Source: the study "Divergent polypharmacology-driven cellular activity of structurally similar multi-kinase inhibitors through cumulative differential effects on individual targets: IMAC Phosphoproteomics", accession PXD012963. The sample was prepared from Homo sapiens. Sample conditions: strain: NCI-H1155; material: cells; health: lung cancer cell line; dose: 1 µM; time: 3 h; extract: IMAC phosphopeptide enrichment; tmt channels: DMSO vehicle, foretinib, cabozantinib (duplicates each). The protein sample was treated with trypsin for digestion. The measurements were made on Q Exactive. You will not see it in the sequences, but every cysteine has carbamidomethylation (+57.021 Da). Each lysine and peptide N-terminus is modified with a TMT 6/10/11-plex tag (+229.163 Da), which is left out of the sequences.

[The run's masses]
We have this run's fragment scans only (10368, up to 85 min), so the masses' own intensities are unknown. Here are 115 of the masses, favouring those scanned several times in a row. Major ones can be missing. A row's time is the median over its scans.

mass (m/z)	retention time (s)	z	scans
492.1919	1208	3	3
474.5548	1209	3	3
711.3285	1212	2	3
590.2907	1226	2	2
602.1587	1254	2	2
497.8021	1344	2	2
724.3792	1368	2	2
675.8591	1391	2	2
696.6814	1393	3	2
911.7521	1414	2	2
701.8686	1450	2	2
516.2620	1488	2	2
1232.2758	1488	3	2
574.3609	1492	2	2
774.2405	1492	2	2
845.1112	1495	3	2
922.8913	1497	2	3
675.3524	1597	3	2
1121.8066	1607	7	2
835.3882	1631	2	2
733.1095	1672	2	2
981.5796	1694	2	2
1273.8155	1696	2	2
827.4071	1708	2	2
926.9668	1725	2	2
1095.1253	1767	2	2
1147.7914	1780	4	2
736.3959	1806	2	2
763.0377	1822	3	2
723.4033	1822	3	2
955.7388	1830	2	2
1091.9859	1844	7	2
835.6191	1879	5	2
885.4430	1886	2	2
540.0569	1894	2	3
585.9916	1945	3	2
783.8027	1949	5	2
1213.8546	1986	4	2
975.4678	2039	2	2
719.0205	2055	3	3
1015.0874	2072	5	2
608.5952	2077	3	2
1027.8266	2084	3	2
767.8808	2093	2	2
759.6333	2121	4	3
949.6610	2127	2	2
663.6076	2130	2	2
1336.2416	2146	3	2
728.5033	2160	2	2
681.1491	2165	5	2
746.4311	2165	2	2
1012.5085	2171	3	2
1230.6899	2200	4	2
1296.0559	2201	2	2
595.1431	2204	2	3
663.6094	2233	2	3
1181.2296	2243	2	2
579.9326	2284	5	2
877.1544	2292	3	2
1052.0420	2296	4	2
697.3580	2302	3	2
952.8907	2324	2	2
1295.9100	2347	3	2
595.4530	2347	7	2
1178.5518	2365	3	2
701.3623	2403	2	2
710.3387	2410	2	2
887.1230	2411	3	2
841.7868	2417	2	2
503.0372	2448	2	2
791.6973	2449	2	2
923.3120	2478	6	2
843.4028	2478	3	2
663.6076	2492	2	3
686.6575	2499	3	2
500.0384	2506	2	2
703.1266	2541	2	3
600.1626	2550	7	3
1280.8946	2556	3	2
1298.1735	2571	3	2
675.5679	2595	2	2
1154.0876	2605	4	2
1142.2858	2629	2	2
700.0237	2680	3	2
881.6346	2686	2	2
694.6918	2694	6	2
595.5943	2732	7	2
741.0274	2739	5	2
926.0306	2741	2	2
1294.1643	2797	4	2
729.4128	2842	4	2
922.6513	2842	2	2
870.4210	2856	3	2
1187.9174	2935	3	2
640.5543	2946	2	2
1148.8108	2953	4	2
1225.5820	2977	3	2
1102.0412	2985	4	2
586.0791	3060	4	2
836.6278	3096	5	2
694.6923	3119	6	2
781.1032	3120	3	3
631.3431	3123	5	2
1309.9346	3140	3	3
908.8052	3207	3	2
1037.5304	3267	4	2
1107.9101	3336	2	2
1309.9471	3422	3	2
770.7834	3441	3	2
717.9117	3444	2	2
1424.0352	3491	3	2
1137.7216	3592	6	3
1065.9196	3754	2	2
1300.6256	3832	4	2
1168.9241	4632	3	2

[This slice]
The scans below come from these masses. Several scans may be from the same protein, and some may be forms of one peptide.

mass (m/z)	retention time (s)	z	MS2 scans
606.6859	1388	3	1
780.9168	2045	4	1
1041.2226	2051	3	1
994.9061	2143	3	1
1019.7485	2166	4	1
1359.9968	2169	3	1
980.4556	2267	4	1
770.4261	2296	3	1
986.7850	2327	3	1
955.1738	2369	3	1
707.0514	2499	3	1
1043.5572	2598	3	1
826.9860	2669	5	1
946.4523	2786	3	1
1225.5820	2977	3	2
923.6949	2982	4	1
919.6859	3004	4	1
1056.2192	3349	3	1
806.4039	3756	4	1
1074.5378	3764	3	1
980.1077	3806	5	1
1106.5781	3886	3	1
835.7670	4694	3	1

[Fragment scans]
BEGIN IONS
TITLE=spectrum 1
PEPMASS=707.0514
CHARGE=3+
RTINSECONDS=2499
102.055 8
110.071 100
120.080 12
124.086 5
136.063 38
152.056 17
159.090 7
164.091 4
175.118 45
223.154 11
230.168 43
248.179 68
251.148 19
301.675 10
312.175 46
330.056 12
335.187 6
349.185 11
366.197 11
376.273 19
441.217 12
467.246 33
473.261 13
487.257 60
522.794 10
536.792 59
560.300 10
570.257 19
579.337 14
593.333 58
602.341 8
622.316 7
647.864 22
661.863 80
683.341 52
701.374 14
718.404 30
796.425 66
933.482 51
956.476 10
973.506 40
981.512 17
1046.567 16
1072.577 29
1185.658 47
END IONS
Peptide: TRDELEVIHLIEEHR at M+1
Certainty: 0.99
Peak identities: 110.07 is immonium H | 661.86 is b9^2 | 796.43 is y6 | 487.26 is b6^2 | 536.79 is b7^2 | 593.33 is b8^2 | 683.34 is y5 | 933.48 is y7 | 1185.66 is b8 | 312.18 is y2 | 175.12 is y1 | 230.17 is intact tag | 973.51 is b6 | 467.25 is y7^2 | 718.40 is b10^2 | 1072.58 is b7 | 251.15 is IH internal | 570.26 is y4 | 1046.57 is y8 | 441.22 is y3 | 366.20 is b4^2 | 223.15 is IH-CO internal | 956.48 is b6-NH3 | 301.68 is b3^2 | 602.34 is b3 | 102.06 is immonium E

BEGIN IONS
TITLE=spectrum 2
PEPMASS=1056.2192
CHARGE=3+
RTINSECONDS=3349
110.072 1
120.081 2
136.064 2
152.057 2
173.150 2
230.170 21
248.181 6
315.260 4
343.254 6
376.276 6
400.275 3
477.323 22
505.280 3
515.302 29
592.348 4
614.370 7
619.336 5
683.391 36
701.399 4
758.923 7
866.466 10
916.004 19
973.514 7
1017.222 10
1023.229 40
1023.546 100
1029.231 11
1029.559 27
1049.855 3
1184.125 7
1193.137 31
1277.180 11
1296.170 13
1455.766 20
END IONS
Peptide: LGDVS(+79.97)PTQIDVSQFGSFKEDTK at M+1
Certainty: 0.75
Alternatives: LGDVSPT(+79.97)QIDVSQFGSFKEDTK at M+1 [0.25]
Peak identities (top candidate): 1023.23 is prec-H3PO4^3 | 683.39 is b5-H3PO4 | 1193.14 is y17^2 | 515.30 is b3 | 477.32 is y2 | 230.17 is intact tag | 916.00 is y12^2 | 1296.17 is b20-H3PO4^2 | 1277.18 is y19-H3PO4^2 | 866.47 is y11^2 | 614.37 is b4 | 973.51 is y13^2 | 758.92 is y9^2 | 1184.13 is y17-H2O^2 | 343.25 is b1 | 376.28 is y1 | 592.35 is y3 | 315.26 is a1 | 400.28 is b2 | 120.08 is immonium F

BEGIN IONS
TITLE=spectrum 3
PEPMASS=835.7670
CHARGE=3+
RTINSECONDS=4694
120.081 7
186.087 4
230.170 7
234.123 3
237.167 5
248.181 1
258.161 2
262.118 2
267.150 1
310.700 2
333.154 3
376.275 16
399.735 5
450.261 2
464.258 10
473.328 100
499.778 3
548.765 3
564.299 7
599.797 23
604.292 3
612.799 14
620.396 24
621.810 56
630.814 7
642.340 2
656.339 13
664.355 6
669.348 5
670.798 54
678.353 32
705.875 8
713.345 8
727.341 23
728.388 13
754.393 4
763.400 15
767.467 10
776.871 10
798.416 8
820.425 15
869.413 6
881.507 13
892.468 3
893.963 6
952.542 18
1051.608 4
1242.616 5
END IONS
Peptide: ERITS(+79.97)EAEDLVANFFPK at M+1
Certainty: 0.70
Alternatives: ERIT(+79.97)SEAEDLVANFFPK at M+1 [0.25]
Peak identities (top candidate): 473.33 is y2 | 621.81 is b9-H3PO4^2 | 670.80 is b9^2 | 678.35 is b10-H3PO4^2 | 620.40 is y3 | 727.34 is b10^2 | 952.54 is y6 | 376.28 is y1 | 763.40 is b12-H3PO4^2 | 820.43 is b13-H3PO4^2 | 881.51 is y5 | 776.87 is b11^2 | 767.47 is y4 | 464.26 is b6-H3PO4^2 | 230.17 is intact tag | 564.30 is b8-H3PO4^2 | 120.08 is immonium F | 869.41 is b13^2 | 893.96 is b14-H3PO4^2 | 1242.62 is b9-H3PO4 | 399.74 is b5-H3PO4^2 | 237.17 is y2^2 | 1051.61 is y7 | 186.09 is AN internal | 548.77 is b7^2 | 234.12 is NF-CO internal | 499.78 is b7-H3PO4^2 | 333.15 is ANF internal | 262.12 is NF internal | 310.70 is y3^2 | 258.16 is b2^2

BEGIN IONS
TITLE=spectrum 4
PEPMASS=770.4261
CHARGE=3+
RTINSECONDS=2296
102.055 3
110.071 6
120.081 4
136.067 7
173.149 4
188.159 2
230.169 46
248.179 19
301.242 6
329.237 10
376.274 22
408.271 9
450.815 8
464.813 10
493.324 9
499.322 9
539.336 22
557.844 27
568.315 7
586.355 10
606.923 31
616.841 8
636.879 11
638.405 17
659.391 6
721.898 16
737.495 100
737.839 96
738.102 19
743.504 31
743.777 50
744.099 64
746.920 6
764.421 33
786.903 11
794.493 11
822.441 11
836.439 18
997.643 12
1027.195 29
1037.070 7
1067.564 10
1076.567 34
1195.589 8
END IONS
Peptide: VEKIGEGTY(+79.97)GVVYK
Certainty: 0.98
Peak identities: 230.17 is intact tag | 764.42 is prec-H2O^3 | 557.84 is b6^2 | 539.34 is y2 | 376.27 is y1 | 836.44 is b11^2 | 638.41 is y3 | 794.49 is y5 | 636.88 is b8^2 | 786.90 is b10^2 | 586.36 is b7^2 | 464.81 is b4^2 | 329.24 is b1 | 493.32 is b5^2 | 408.27 is b3^2 | 1195.59 is y8 | 301.24 is a1 | 102.06 is immonium E

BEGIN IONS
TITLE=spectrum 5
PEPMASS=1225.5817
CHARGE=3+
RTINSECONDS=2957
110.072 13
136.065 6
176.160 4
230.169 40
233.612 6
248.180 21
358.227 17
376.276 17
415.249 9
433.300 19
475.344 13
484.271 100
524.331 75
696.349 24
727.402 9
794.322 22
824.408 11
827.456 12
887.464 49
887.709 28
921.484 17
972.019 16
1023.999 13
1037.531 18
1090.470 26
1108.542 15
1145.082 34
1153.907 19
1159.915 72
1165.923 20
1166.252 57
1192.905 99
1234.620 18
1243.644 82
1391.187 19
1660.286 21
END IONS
Peptide: QGS(+79.97)PDQVS(+79.97)PVSEMTSTSLYQDKQEGK at M+1
Certainty: 0.98
Peak identities: 484.27 is b3-H3PO4 | 1243.64 is y18^2 | 524.33 is y5^2 | 230.17 is intact tag | 1090.47 is b8-H3PO4 | 696.35 is b5-H3PO4 | 794.32 is b5 | 433.30 is y2 | 1234.62 is y18-H2O^2 | 1037.53 is y14^2 | 358.23 is b1 | 376.28 is y1 | 972.02 is y13^2 | 827.46 is y10^2 | 824.41 is b6-H3PO4 | 415.25 is b2 | 727.40 is y8^2

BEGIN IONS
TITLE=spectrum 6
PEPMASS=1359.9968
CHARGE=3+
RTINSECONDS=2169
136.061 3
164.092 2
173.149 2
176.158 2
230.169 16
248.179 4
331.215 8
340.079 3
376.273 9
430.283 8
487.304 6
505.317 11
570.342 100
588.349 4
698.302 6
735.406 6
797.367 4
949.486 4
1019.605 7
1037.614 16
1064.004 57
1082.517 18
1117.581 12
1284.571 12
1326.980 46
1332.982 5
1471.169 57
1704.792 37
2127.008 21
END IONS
Peptide: TVGT(+79.97)PIASVPGSTNTGTVPGSEKDSDSMETEEK at M+2
Certainty: 0.85
Peak identities: 570.34 is b4-H3PO4 | 1064.00 is y15^2 | 2127.01 is y15 | 1082.52 is y7 | 1037.61 is b9-H3PO4 | 230.17 is intact tag | 1284.57 is y9 | 1117.58 is b9-H2O | 505.32 is y2 | 376.27 is y1 | 430.28 is b2 | 331.22 is b1 | 487.30 is b3 | 735.41 is y4 | 949.49 is b7

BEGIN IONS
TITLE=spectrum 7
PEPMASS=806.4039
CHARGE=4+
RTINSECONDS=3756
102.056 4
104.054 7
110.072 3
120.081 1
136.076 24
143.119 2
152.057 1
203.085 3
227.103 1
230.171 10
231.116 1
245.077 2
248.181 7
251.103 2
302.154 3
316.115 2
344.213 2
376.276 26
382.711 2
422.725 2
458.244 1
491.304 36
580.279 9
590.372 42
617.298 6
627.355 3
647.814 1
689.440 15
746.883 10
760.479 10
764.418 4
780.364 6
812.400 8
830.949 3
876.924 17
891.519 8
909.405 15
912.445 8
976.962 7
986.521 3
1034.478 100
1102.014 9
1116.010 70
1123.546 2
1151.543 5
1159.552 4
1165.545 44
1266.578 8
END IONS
Peptide: EEEYEPEKMEAEDYVMAVVDK at M+2
Certainty: 0.99
Peak identities: 1034.48 is b13^2 | 1116.01 is b14^2 | 1165.55 is b15^2 | 590.37 is y3 | 491.30 is y2 | 376.28 is y1 | 136.08 is immonium Y | 876.92 is b10^2 | 909.41 is b5 | 689.44 is y4 | 760.48 is y5 | 746.88 is b8^2 | 230.17 is intact tag | 912.45 is b11^2 | 812.40 is b9^2 | 1266.58 is b17^2 | 891.52 is y6 | 976.96 is b12^2 | 104.05 is immonium M | 780.36 is b4 | 617.30 is b3 | 102.06 is immonium E | 203.09 is MA internal | 302.15 is VMA internal | 316.12 is AED internal | 245.08 is ED internal | 227.10 is EP internal | 231.12 is VM internal

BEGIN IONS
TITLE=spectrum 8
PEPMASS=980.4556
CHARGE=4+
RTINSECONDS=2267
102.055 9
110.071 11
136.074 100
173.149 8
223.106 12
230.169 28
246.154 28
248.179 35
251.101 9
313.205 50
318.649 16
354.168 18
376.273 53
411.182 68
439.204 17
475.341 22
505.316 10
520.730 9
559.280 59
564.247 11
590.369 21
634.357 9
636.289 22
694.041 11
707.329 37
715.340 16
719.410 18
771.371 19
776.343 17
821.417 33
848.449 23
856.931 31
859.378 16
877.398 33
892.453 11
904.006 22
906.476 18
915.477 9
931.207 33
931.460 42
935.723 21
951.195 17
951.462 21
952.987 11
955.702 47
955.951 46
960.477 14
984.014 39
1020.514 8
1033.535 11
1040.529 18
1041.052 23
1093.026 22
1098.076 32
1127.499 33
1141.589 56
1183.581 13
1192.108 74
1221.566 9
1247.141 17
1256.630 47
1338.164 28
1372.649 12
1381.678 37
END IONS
Peptide: T(+79.97)PQASTYSYETSDLCYTAEKKS(+79.97)PSEAR at M+1
Certainty: 0.85
Alternatives: T(+79.97)PQASTYSYETSDLCYT(+79.97)AEKKSPSEAR at M+1 [0.10]
Peak identities (top candidate): 136.07 is immonium Y | 1192.11 is y17-H3PO4^2 | 411.18 is b1 | 559.28 is y5 | 1141.59 is y16-H3PO4^2 | 1256.63 is y18-H3PO4^2 | 955.70 is prec-H3PO4^4 | 955.95 is prec-H3PO4^4+i | 984.01 is y13-H3PO4^2 | 707.33 is b4 | 1381.68 is y20-H3PO4^2 | 1127.50 is b8-H2O | 877.40 is b6-H2O | 1098.08 is y15-H3PO4^2 | 230.17 is intact tag | 1338.16 is y19-H3PO4^2 | 246.15 is y2 | 636.29 is b3 | 904.01 is y12-H3PO4^2 | 776.34 is b5-H2O | 223.11 is y4-NH3^2 | 952.99 is y12^2 | 251.10 is YS internal | 102.06 is immonium E

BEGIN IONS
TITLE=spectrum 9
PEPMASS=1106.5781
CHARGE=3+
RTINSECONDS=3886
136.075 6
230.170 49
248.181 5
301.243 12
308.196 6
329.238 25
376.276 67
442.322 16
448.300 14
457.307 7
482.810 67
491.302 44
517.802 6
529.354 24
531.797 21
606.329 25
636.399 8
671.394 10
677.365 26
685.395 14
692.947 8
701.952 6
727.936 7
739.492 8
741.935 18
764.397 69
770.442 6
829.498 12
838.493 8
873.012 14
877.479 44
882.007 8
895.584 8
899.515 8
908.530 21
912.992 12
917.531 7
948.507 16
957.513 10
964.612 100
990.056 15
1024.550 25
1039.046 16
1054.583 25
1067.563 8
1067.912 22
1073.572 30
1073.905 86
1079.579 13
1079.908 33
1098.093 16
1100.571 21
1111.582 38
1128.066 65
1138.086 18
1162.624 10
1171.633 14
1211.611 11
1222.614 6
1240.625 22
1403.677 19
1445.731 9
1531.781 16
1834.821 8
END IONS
Peptide: VLSPLRS(+79.97)PPLIGSESAYESFLSADDK at M+1
Certainty: 0.99
Peak identities: 964.61 is b7-H3PO4 | 1073.91 is prec-H3PO4^3+i | 764.40 is y5 | 376.28 is y1 | 482.81 is b7-H3PO4^2 | 1128.07 is y19^2 | 230.17 is intact tag | 877.48 is y6 | 491.30 is y2 | 1111.58 is y8 | 1073.57 is prec-H3PO4^3 | 677.37 is y4 | 329.24 is b1 | 606.33 is y3 | 1054.58 is b18-H3PO4^2 | 1024.55 is y7 | 529.35 is b3 | 1240.63 is y9 | 908.53 is b16-H3PO4^2 | 531.80 is b7^2 | 1100.57 is prec-NH3^3 | 1403.68 is y10 | 741.94 is b11^2 | 1138.09 is b19-H2O^2 | 1098.09 is b19-H3PO4^2 | 442.32 is b2 | 948.51 is b16-H2O^2 | 1039.05 is b17^2 | 990.06 is b17-H3PO4^2 | 873.01 is b15-H3PO4^2 | 685.40 is b10^2 | 448.30 is b6^2 | 1171.63 is b20-H3PO4^2 | 301.24 is a1 | 912.99 is b15-H2O^2 | 829.50 is b14-H3PO4^2 | 1211.61 is b20-H2O^2 | 957.51 is b16^2 | 692.95 is b11-H3PO4^2 | 636.40 is b10-H3PO4^2 | 739.49 is b5 | 895.58 is b6 | 136.08 is immonium Y | 308.20 is PPL internal | 1222.61 is y9-H2O | 770.44 is b12^2

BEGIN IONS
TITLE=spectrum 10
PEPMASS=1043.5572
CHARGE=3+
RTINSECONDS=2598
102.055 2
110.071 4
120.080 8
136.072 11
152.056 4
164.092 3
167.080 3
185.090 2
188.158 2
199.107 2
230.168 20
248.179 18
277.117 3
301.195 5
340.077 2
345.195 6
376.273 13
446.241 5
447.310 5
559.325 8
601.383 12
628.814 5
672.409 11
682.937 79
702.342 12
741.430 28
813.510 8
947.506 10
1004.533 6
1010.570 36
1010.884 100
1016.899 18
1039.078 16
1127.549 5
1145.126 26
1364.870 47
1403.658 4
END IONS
Peptide: DTLLS(+79.97)PDSSFEYVPPKPKPSR at M+1
Certainty: 0.90
Peak identities: 682.94 is y8^2 | 1364.87 is y8 | 1010.57 is prec-H3PO4^3 | 741.43 is b5-H3PO4 | 1145.13 is y16^2 | 230.17 is intact tag | 1039.08 is y14^2 | 672.41 is b4 | 813.51 is y5 | 559.33 is b3 | 120.08 is immonium F | 345.20 is b1 | 446.24 is b2 | 277.12 is FE internal | 167.08 is PS-H2O internal | 185.09 is PS internal | 102.06 is immonium E

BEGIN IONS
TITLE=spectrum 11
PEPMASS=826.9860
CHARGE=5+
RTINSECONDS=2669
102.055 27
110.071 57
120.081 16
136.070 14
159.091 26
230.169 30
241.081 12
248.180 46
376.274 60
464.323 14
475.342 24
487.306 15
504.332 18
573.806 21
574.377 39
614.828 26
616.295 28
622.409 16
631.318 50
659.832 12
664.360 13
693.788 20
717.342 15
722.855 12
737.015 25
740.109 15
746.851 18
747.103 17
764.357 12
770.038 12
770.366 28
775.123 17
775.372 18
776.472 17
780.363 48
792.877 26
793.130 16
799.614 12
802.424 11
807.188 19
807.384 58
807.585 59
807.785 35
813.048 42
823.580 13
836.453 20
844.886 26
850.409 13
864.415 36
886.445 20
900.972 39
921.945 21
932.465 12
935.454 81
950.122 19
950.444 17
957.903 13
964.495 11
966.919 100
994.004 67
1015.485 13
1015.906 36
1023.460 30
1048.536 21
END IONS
Peptide: ERIQQFDDGGS(+79.97)DEEDIWEEKHIAFTPESQR at M+1
Certainty: 0.98
Peak identities: 966.92 is b15-H3PO4^2 | 935.45 is y8 | 994.00 is y14^2 | 807.59 is prec-H3PO4^5+2i | 807.38 is prec-H3PO4^5+i | 110.07 is immonium H | 631.32 is b8^2 | 780.36 is b12-H3PO4^2 | 900.97 is y13^2 | 1015.91 is b15^2 | 864.42 is y7 | 807.79 is prec-H3PO4^5+3i | 230.17 is intact tag | 1023.46 is b16-H3PO4^2 | 616.30 is y5 | 102.06 is immonium E | 844.89 is b13-H3PO4^2 | 159.09 is immonium W | 1048.54 is y9 | 573.81 is b7^2 | 836.45 is y12^2 | 807.19 is prec-H3PO4^5 | 120.08 is immonium F | 717.34 is y6 | 487.31 is EK internal | 722.86 is b11-H3PO4^2 | 659.83 is b9^2 | 802.42 is WEEK internal

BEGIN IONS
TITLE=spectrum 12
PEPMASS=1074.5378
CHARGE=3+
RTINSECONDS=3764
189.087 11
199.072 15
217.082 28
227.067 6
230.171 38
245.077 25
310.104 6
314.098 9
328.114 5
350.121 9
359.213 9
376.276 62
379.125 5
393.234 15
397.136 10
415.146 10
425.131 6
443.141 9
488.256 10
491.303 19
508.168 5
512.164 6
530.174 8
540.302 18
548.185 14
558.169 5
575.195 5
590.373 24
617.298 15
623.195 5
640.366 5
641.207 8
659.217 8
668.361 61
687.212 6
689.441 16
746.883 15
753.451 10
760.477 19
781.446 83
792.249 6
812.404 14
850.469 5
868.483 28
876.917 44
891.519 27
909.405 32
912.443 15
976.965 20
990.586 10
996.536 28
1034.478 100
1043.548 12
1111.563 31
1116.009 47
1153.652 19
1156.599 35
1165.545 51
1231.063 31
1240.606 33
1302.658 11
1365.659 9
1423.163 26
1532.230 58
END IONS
Peptide: EEEYEPEKMEAEDYVMAVVDK at M+1
Certainty: 0.99
Peak identities: 1034.48 is b13^2 | 376.28 is y1 | 1165.55 is b15^2 | 1116.01 is b14^2 | 876.92 is b10^2 | 230.17 is intact tag | 1156.60 is y16^2 | 909.41 is b5 | 1231.06 is b16^2 | 217.08 is ED-CO internal | 891.52 is y6 | 1423.16 is b20^2 | 245.08 is ED internal | 590.37 is y3 | 976.97 is b12^2 | 1153.65 is y8 | 760.48 is y5 | 491.30 is y2 | 689.44 is y4 | 746.88 is b8^2 | 912.44 is b11^2 | 617.30 is b3 | 812.40 is b9^2 | 1043.55 is y14^2 | 1302.66 is y18^2 | 990.59 is y7 | 488.26 is b2 | 1365.66 is b19^2 | 359.21 is b1 | 227.07 is ED-H2O internal

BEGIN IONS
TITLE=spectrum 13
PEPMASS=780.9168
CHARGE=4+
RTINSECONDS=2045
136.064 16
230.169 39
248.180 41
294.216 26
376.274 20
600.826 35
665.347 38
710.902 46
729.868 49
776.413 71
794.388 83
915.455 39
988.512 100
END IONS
Peptide: KPEEEEEEELEETAQEKK
Certainty: 0.90
Peak identities: 794.39 is b9^2 | 776.41 is prec-H2O^4 | 729.87 is b8^2 | 710.90 is y8^2 | 915.46 is b11^2 | 230.17 is intact tag | 665.35 is b7^2 | 600.83 is b6^2 | 294.22 is b1^2 | 376.27 is y1

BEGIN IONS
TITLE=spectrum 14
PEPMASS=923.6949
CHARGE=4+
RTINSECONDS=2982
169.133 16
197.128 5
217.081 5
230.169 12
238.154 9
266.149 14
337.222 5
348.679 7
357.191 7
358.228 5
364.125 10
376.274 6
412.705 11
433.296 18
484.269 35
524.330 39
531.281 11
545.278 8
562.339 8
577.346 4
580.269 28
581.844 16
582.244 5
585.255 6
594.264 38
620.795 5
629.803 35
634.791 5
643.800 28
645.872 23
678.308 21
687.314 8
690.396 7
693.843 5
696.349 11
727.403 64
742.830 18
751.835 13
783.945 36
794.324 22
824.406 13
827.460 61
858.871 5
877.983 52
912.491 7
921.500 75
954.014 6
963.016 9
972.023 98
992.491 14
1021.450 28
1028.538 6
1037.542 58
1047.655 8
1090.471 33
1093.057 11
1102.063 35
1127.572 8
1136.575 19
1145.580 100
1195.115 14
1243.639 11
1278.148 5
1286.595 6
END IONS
Peptide: QGS(+79.97)PDQVS(+79.97)PVSEM(+15.99)TSTSLYQDKQEGK at M+2
Certainty: 0.99
Peak identities: 972.02 is y13^2 | 921.50 is y12^2 | 727.40 is y8^2 | 827.46 is y10^2 | 877.98 is y11^2 | 524.33 is y5^2 | 783.95 is y9^2 | 484.27 is b3-H3PO4 | 1090.47 is b8-H3PO4 | 1021.45 is b7 | 645.87 is y7^2 | 794.32 is b5 | 433.30 is y2 | 581.84 is y6^2 | 169.13 is PV-CO internal | 824.41 is b6-H3PO4 | 230.17 is intact tag | 696.35 is b5-H3PO4 | 364.13 is VS(+79.97)P internal | 963.02 is y13-H2O^2 | 562.34 is y3 | 1047.66 is y5 | 690.40 is y4 | 912.49 is y12-H2O^2 | 1286.60 is b10-H3PO4 | 376.27 is y1 | 217.08 is SE internal | 358.23 is b1 | 197.13 is PV internal | 582.24 is b3

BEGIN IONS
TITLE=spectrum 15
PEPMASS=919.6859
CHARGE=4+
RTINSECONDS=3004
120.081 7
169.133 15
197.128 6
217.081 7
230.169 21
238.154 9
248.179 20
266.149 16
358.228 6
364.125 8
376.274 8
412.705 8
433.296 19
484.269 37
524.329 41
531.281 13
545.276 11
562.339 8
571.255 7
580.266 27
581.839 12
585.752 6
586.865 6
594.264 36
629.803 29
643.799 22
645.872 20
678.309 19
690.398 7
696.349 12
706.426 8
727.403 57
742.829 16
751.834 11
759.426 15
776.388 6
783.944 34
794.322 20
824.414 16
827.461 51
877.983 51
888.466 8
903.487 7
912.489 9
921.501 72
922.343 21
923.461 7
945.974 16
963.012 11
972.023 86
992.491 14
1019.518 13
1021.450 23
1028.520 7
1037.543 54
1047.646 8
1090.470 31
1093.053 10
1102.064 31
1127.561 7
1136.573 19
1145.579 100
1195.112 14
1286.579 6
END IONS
Peptide: QGS(+79.97)PDQVS(+79.97)PVSEMTSTSLYQDKQEGK at M+2
Certainty: 0.99
Peak identities: 1145.58 is y16^2 | 972.02 is y13^2 | 921.50 is y12^2 | 727.40 is y8^2 | 1037.54 is y14^2 | 827.46 is y10^2 | 877.98 is y11^2 | 524.33 is y5^2 | 484.27 is b3-H3PO4 | 783.94 is y9^2 | 1102.06 is y15^2 | 1090.47 is b8-H3PO4 | 1021.45 is b7 | 230.17 is intact tag | 794.32 is b5 | 645.87 is y7^2 | 1136.57 is y16-H2O^2 | 433.30 is y2 | 824.41 is b6-H3PO4 | 169.13 is PV-CO internal | 1195.11 is y17^2 | 696.35 is b5-H3PO4 | 581.84 is y6^2 | 963.01 is y13-H2O^2 | 1093.05 is y15-H2O^2 | 912.49 is y12-H2O^2 | 562.34 is y3 | 364.13 is VS(+79.97)P internal | 1047.65 is y5 | 376.27 is y1 | 690.40 is y4 | 217.08 is SE internal | 358.23 is b1 | 197.13 is PV internal

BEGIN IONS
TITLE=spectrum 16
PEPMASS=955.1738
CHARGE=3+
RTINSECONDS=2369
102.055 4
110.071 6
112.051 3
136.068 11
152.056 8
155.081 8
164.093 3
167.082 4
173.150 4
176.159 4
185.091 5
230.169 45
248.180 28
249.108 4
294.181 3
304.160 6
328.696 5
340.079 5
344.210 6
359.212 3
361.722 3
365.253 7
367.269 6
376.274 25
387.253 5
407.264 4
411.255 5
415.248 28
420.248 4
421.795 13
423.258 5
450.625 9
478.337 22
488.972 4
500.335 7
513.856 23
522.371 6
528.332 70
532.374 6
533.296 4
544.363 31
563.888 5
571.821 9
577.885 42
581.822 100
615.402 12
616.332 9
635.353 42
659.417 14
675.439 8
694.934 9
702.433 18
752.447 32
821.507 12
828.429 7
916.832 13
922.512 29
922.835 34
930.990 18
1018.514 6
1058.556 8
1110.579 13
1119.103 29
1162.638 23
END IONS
Peptide: NALPPVLTTVNGQS(+79.97)PPEHSAPAK
Certainty: 0.90
Alternatives: NALPPVLT(+79.97)TVNGQSPPEHSAPAK [0.05]
Peak identities (top candidate): 581.82 is y9^2 | 528.33 is b3 | 230.17 is intact tag | 544.36 is y3 | 922.51 is prec-H3PO4^3 | 415.25 is b2 | 376.27 is y1 | 1162.64 is y9 | 702.43 is y5 | 615.40 is y4 | 821.51 is b6 | 616.33 is y10-H3PO4^2 | 500.34 is a3 | 344.21 is b1 | 110.07 is immonium H | 387.25 is a2 | 411.26 is PVLT internal | 407.26 is LPPV internal | 102.06 is immonium E | 420.25 is y6^2 | 533.30 is y8^2 | 294.18 is PPV internal

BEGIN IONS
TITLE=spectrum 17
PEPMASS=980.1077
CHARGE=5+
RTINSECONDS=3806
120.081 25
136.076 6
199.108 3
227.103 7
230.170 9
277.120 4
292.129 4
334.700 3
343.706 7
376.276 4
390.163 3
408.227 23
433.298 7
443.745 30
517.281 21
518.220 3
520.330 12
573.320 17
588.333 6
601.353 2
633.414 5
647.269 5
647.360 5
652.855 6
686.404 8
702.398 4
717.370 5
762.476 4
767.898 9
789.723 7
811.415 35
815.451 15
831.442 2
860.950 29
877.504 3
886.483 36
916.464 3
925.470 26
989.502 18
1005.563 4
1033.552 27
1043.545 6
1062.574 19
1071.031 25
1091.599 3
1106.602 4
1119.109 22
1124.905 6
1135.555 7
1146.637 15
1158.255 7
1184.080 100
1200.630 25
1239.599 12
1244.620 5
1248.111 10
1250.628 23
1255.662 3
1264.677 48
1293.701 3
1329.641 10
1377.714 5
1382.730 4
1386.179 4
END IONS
Peptide: AANSLEAFIFETQDKLYQPEYQEVSTEEQREEISGK at M+2
Certainty: 0.99
Peak identities: 1184.08 is y18^2 | 1264.68 is b18^2 | 886.48 is b7 | 811.42 is y12^2 | 860.95 is y13^2 | 1033.55 is b8 | 925.47 is y14^2 | 1071.03 is y16^2 | 120.08 is immonium F | 408.23 is FIF internal | 1119.11 is b16^2 | 1062.57 is b15^2 | 989.50 is y15^2 | 573.32 is b4 | 1146.64 is b9 | 815.45 is b6 | 520.33 is y3 | 1239.60 is y19-NH3^2 | 1329.64 is y20^2 | 1248.11 is y19^2 | 767.90 is y11^2 | 230.17 is intact tag | 686.40 is b5 | 227.10 is PE internal | 1135.56 is y17^2 | 1158.26 is y25^3 | 433.30 is y2 | 789.72 is y18^3 | 588.33 is y8^2 | 1043.55 is y22^3 | 136.08 is immonium Y | 652.86 is y9^2 | 633.41 is y4 | 717.37 is y10^2 | 647.27 is PEYQE internal | 1377.71 is b20^2 | 277.12 is FE internal | 1386.18 is y21^2 | 376.28 is y1 | 292.13 is YQ internal | 762.48 is KLYQ internal | 1005.56 is a8 | 702.40 is TQDK internal | 390.16 is PEY internal | 916.46 is y14-H2O^2 | 1255.66 is b18-H2O^2 | 1293.70 is b10 | 199.11 is PE-CO internal | 601.35 is QDK internal

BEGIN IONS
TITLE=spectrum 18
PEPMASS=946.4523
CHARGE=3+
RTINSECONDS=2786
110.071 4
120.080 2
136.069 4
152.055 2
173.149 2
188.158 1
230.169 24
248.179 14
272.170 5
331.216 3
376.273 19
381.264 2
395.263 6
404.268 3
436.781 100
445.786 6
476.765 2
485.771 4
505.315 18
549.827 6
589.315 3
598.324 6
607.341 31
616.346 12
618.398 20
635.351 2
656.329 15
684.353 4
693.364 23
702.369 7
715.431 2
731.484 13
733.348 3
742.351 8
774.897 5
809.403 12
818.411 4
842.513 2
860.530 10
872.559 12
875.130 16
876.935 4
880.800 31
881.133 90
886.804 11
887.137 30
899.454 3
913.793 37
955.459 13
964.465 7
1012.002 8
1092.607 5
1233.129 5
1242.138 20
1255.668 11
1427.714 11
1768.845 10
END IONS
Peptide: TTKT(+79.97)PEDGDYS(+79.97)YEIIEK at M+1
Certainty: 0.98
Peak identities: 436.78 is b4-H3PO4^2 | 607.34 is b7-H3PO4^2 | 230.17 is intact tag | 693.36 is b9-H3PO4^2 | 618.40 is y3 | 376.27 is y1 | 505.32 is y2 | 656.33 is b7^2 | 731.48 is y4 | 872.56 is b4-H3PO4 | 1255.67 is y8-H3PO4 | 1427.71 is y10-H3PO4 | 860.53 is y5 | 1768.85 is y13-H3PO4 | 742.35 is b9^2 | 395.26 is b3^2 | 549.83 is b6-H3PO4^2 | 774.90 is b10-H3PO4^2 | 1092.61 is y7-H3PO4 | 485.77 is b4^2 | 404.27 is a2 | 331.22 is b1 | 733.35 is b9-H2O^2 | 842.51 is y5-H2O | 476.77 is b4-H2O^2

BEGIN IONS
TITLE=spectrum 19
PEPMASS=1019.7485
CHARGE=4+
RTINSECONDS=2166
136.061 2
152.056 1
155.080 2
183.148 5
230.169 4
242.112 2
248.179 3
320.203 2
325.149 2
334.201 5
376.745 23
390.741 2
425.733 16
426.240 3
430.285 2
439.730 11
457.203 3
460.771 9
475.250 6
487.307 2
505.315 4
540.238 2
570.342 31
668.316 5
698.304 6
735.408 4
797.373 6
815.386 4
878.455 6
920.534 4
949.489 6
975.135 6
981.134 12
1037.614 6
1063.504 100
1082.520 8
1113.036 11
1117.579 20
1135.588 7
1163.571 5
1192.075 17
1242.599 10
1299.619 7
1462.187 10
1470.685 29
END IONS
Peptide: TVGT(+79.97)PIASVPGSTNTGTVPGSEKDSDSMETEEK
Certainty: 0.90
Peak identities: 570.34 is b4-H3PO4 | 1117.58 is b9-H2O | 981.13 is y24^3 | 1462.19 is y24-H2O^2 | 1082.52 is y7 | 1135.59 is b9 | 878.46 is b6 | 949.49 is b7 | 1037.61 is b9-H3PO4 | 668.32 is b4 | 505.32 is y2 | 230.17 is intact tag | 735.41 is y4 | 457.20 is PGSTN internal | 242.11 is PGS internal | 430.29 is b2 | 487.31 is b3

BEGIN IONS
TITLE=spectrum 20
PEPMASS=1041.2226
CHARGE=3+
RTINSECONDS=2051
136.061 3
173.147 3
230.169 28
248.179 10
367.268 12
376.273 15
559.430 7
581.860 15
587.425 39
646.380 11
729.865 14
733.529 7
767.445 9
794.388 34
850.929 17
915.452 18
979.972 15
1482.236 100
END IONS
Peptide: KPEEEEEEELEETAQEKK at M+1
Certainty: 0.90
Peak identities: 587.43 is b1 | 794.39 is b9^2 | 230.17 is intact tag | 915.45 is b11^2 | 850.93 is b10^2 | 581.86 is y6^2 | 376.27 is y1 | 979.97 is b12^2 | 729.87 is b8^2 | 367.27 is y2^2 | 646.38 is y7^2 | 767.45 is y9^2 | 733.53 is y2 | 559.43 is a1

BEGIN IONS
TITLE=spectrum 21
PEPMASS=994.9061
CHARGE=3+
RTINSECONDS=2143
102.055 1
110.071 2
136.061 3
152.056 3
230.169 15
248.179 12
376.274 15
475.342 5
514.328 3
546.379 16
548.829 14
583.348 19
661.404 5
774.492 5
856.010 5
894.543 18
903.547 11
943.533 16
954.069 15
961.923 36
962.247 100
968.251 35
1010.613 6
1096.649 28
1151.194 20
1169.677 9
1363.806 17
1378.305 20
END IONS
Peptide: no peptide assigned

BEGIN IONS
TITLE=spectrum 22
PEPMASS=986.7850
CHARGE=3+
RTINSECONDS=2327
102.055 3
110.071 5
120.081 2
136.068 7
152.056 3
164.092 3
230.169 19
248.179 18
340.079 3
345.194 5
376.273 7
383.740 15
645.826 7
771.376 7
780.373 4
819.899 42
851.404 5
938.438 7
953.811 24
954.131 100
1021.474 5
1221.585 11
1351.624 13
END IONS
Peptide: DYNASASTIS(+79.97)PPSSMEEDKFSR at M+1
Certainty: 0.80
Alternatives: DYNASAST(+79.97)ISPPSSMEEDKFSR at M+1 [0.10]
Peak identities (top candidate): 819.90 is y12^2 | 230.17 is intact tag | 383.74 is y4^2 | 1221.59 is b10-H3PO4 | 938.44 is b7 | 771.38 is y11^2 | 851.40 is b6 | 345.19 is b1 | 1021.47 is b8-H2O | 780.37 is b5 | 102.06 is immonium E | 120.08 is immonium F

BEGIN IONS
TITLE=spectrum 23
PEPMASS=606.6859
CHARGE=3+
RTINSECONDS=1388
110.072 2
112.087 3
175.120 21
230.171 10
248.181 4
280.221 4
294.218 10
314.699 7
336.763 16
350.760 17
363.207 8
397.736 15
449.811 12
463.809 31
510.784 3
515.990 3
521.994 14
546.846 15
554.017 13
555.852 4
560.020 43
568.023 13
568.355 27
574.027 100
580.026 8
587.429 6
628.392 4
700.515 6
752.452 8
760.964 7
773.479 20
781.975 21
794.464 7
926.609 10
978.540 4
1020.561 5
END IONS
Peptide: KIPEPS(+79.97)PVTRR
Certainty: 0.99
Peak identities: 574.03 is prec-H3PO4^3 | 463.81 is b4^2 | 175.12 is y1 | 773.48 is b10-H3PO4^2 | 350.76 is b2^2 | 397.74 is y7-H3PO4^2 | 546.85 is b6-H3PO4^2 | 926.61 is b4 | 294.22 is b1^2 | 230.17 is intact tag | 794.46 is y7-H3PO4 | 314.70 is y5^2 | 587.43 is b1 | 700.52 is b2 | 1020.56 is y9-H3PO4 | 628.39 is y5 | 510.78 is y9-H3PO4^2 | 112.09 is immonium R-NH3

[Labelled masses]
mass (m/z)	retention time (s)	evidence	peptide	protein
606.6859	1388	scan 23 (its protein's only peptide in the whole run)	KIPEPS(+79.97)PVTRR	KIF21A (rests on one peptide)
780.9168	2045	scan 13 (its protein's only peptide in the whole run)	KPEEEEEEELEETAQEKK	RRP9 (rests on one peptide)
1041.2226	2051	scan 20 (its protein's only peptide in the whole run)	KPEEEEEEELEETAQEKK at M+1	RRP9 (rests on one peptide)
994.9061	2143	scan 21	no label	-
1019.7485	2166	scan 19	TVGT(+79.97)PIASVPGSTNTGTVPGSEKDSDSMETEEK	PSMD1
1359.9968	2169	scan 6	TVGT(+79.97)PIASVPGSTNTGTVPGSEKDSDSMETEEK at M+2	PSMD1
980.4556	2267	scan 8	T(+79.97)PQASTYSYETSDLCYTAEKKS(+79.97)PSEAR at M+1 (site uncertain)	MAP1B
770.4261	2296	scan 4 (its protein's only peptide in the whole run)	VEKIGEGTY(+79.97)GVVYK	CDK2 (or a close relative) (rests on one peptide)
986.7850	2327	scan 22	DYNASASTIS(+79.97)PPSSMEEDKFSR at M+1 (site uncertain)	MAP1B
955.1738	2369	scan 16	NALPPVLTTVNGQS(+79.97)PPEHSAPAK (site uncertain)	LARP1
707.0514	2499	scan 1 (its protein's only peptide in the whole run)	TRDELEVIHLIEEHR at M+1	RO60 (rests on one peptide)
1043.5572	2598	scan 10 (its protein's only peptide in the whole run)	DTLLS(+79.97)PDSSFEYVPPKPKPSR at M+1	KIF4A (rests on one peptide)
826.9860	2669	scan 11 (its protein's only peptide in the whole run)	ERIQQFDDGGS(+79.97)DEEDIWEEKHIAFTPESQR at M+1	PPP6R3 (rests on one peptide)
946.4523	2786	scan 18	TTKT(+79.97)PEDGDYS(+79.97)YEIIEK at M+1	MAP1B
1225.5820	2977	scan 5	QGS(+79.97)PDQVS(+79.97)PVSEMTSTSLYQDKQEGK at M+1	MAP1B
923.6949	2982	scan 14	QGS(+79.97)PDQVS(+79.97)PVSEM(+15.99)TSTSLYQDKQEGK at M+2	MAP1B
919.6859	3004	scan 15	QGS(+79.97)PDQVS(+79.97)PVSEMTSTSLYQDKQEGK at M+2	MAP1B
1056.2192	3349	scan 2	LGDVS(+79.97)PTQIDVSQFGSFKEDTK at M+1 (site uncertain)	MAP1B
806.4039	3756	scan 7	EEEYEPEKMEAEDYVMAVVDK at M+2	MAP1B
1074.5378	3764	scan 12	EEEYEPEKMEAEDYVMAVVDK at M+1	MAP1B
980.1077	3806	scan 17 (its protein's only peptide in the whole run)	AANSLEAFIFETQDKLYQPEYQEVSTEEQREEISGK at M+2	HYOU1 (rests on one peptide)
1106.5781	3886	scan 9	VLSPLRS(+79.97)PPLIGSESAYESFLSADDK at M+1	MAP1B
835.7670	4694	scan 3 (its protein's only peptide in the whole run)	ERITS(+79.97)EAEDLVANFFPK at M+1 (site uncertain)	PSME3 (rests on one peptide)

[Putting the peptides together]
- Scans 2, 5, 7, 8, 9, 12, 14, 15, 18 and 22: 7 peptides of Microtubule-associated protein 1B (MAP1B, P46821). These scans cover residues 1031-1051, 1199-1220, 1394-1419, 1436-1461, 1497-1518, 1929-1945 and 2051-2077 of its 2468 residues.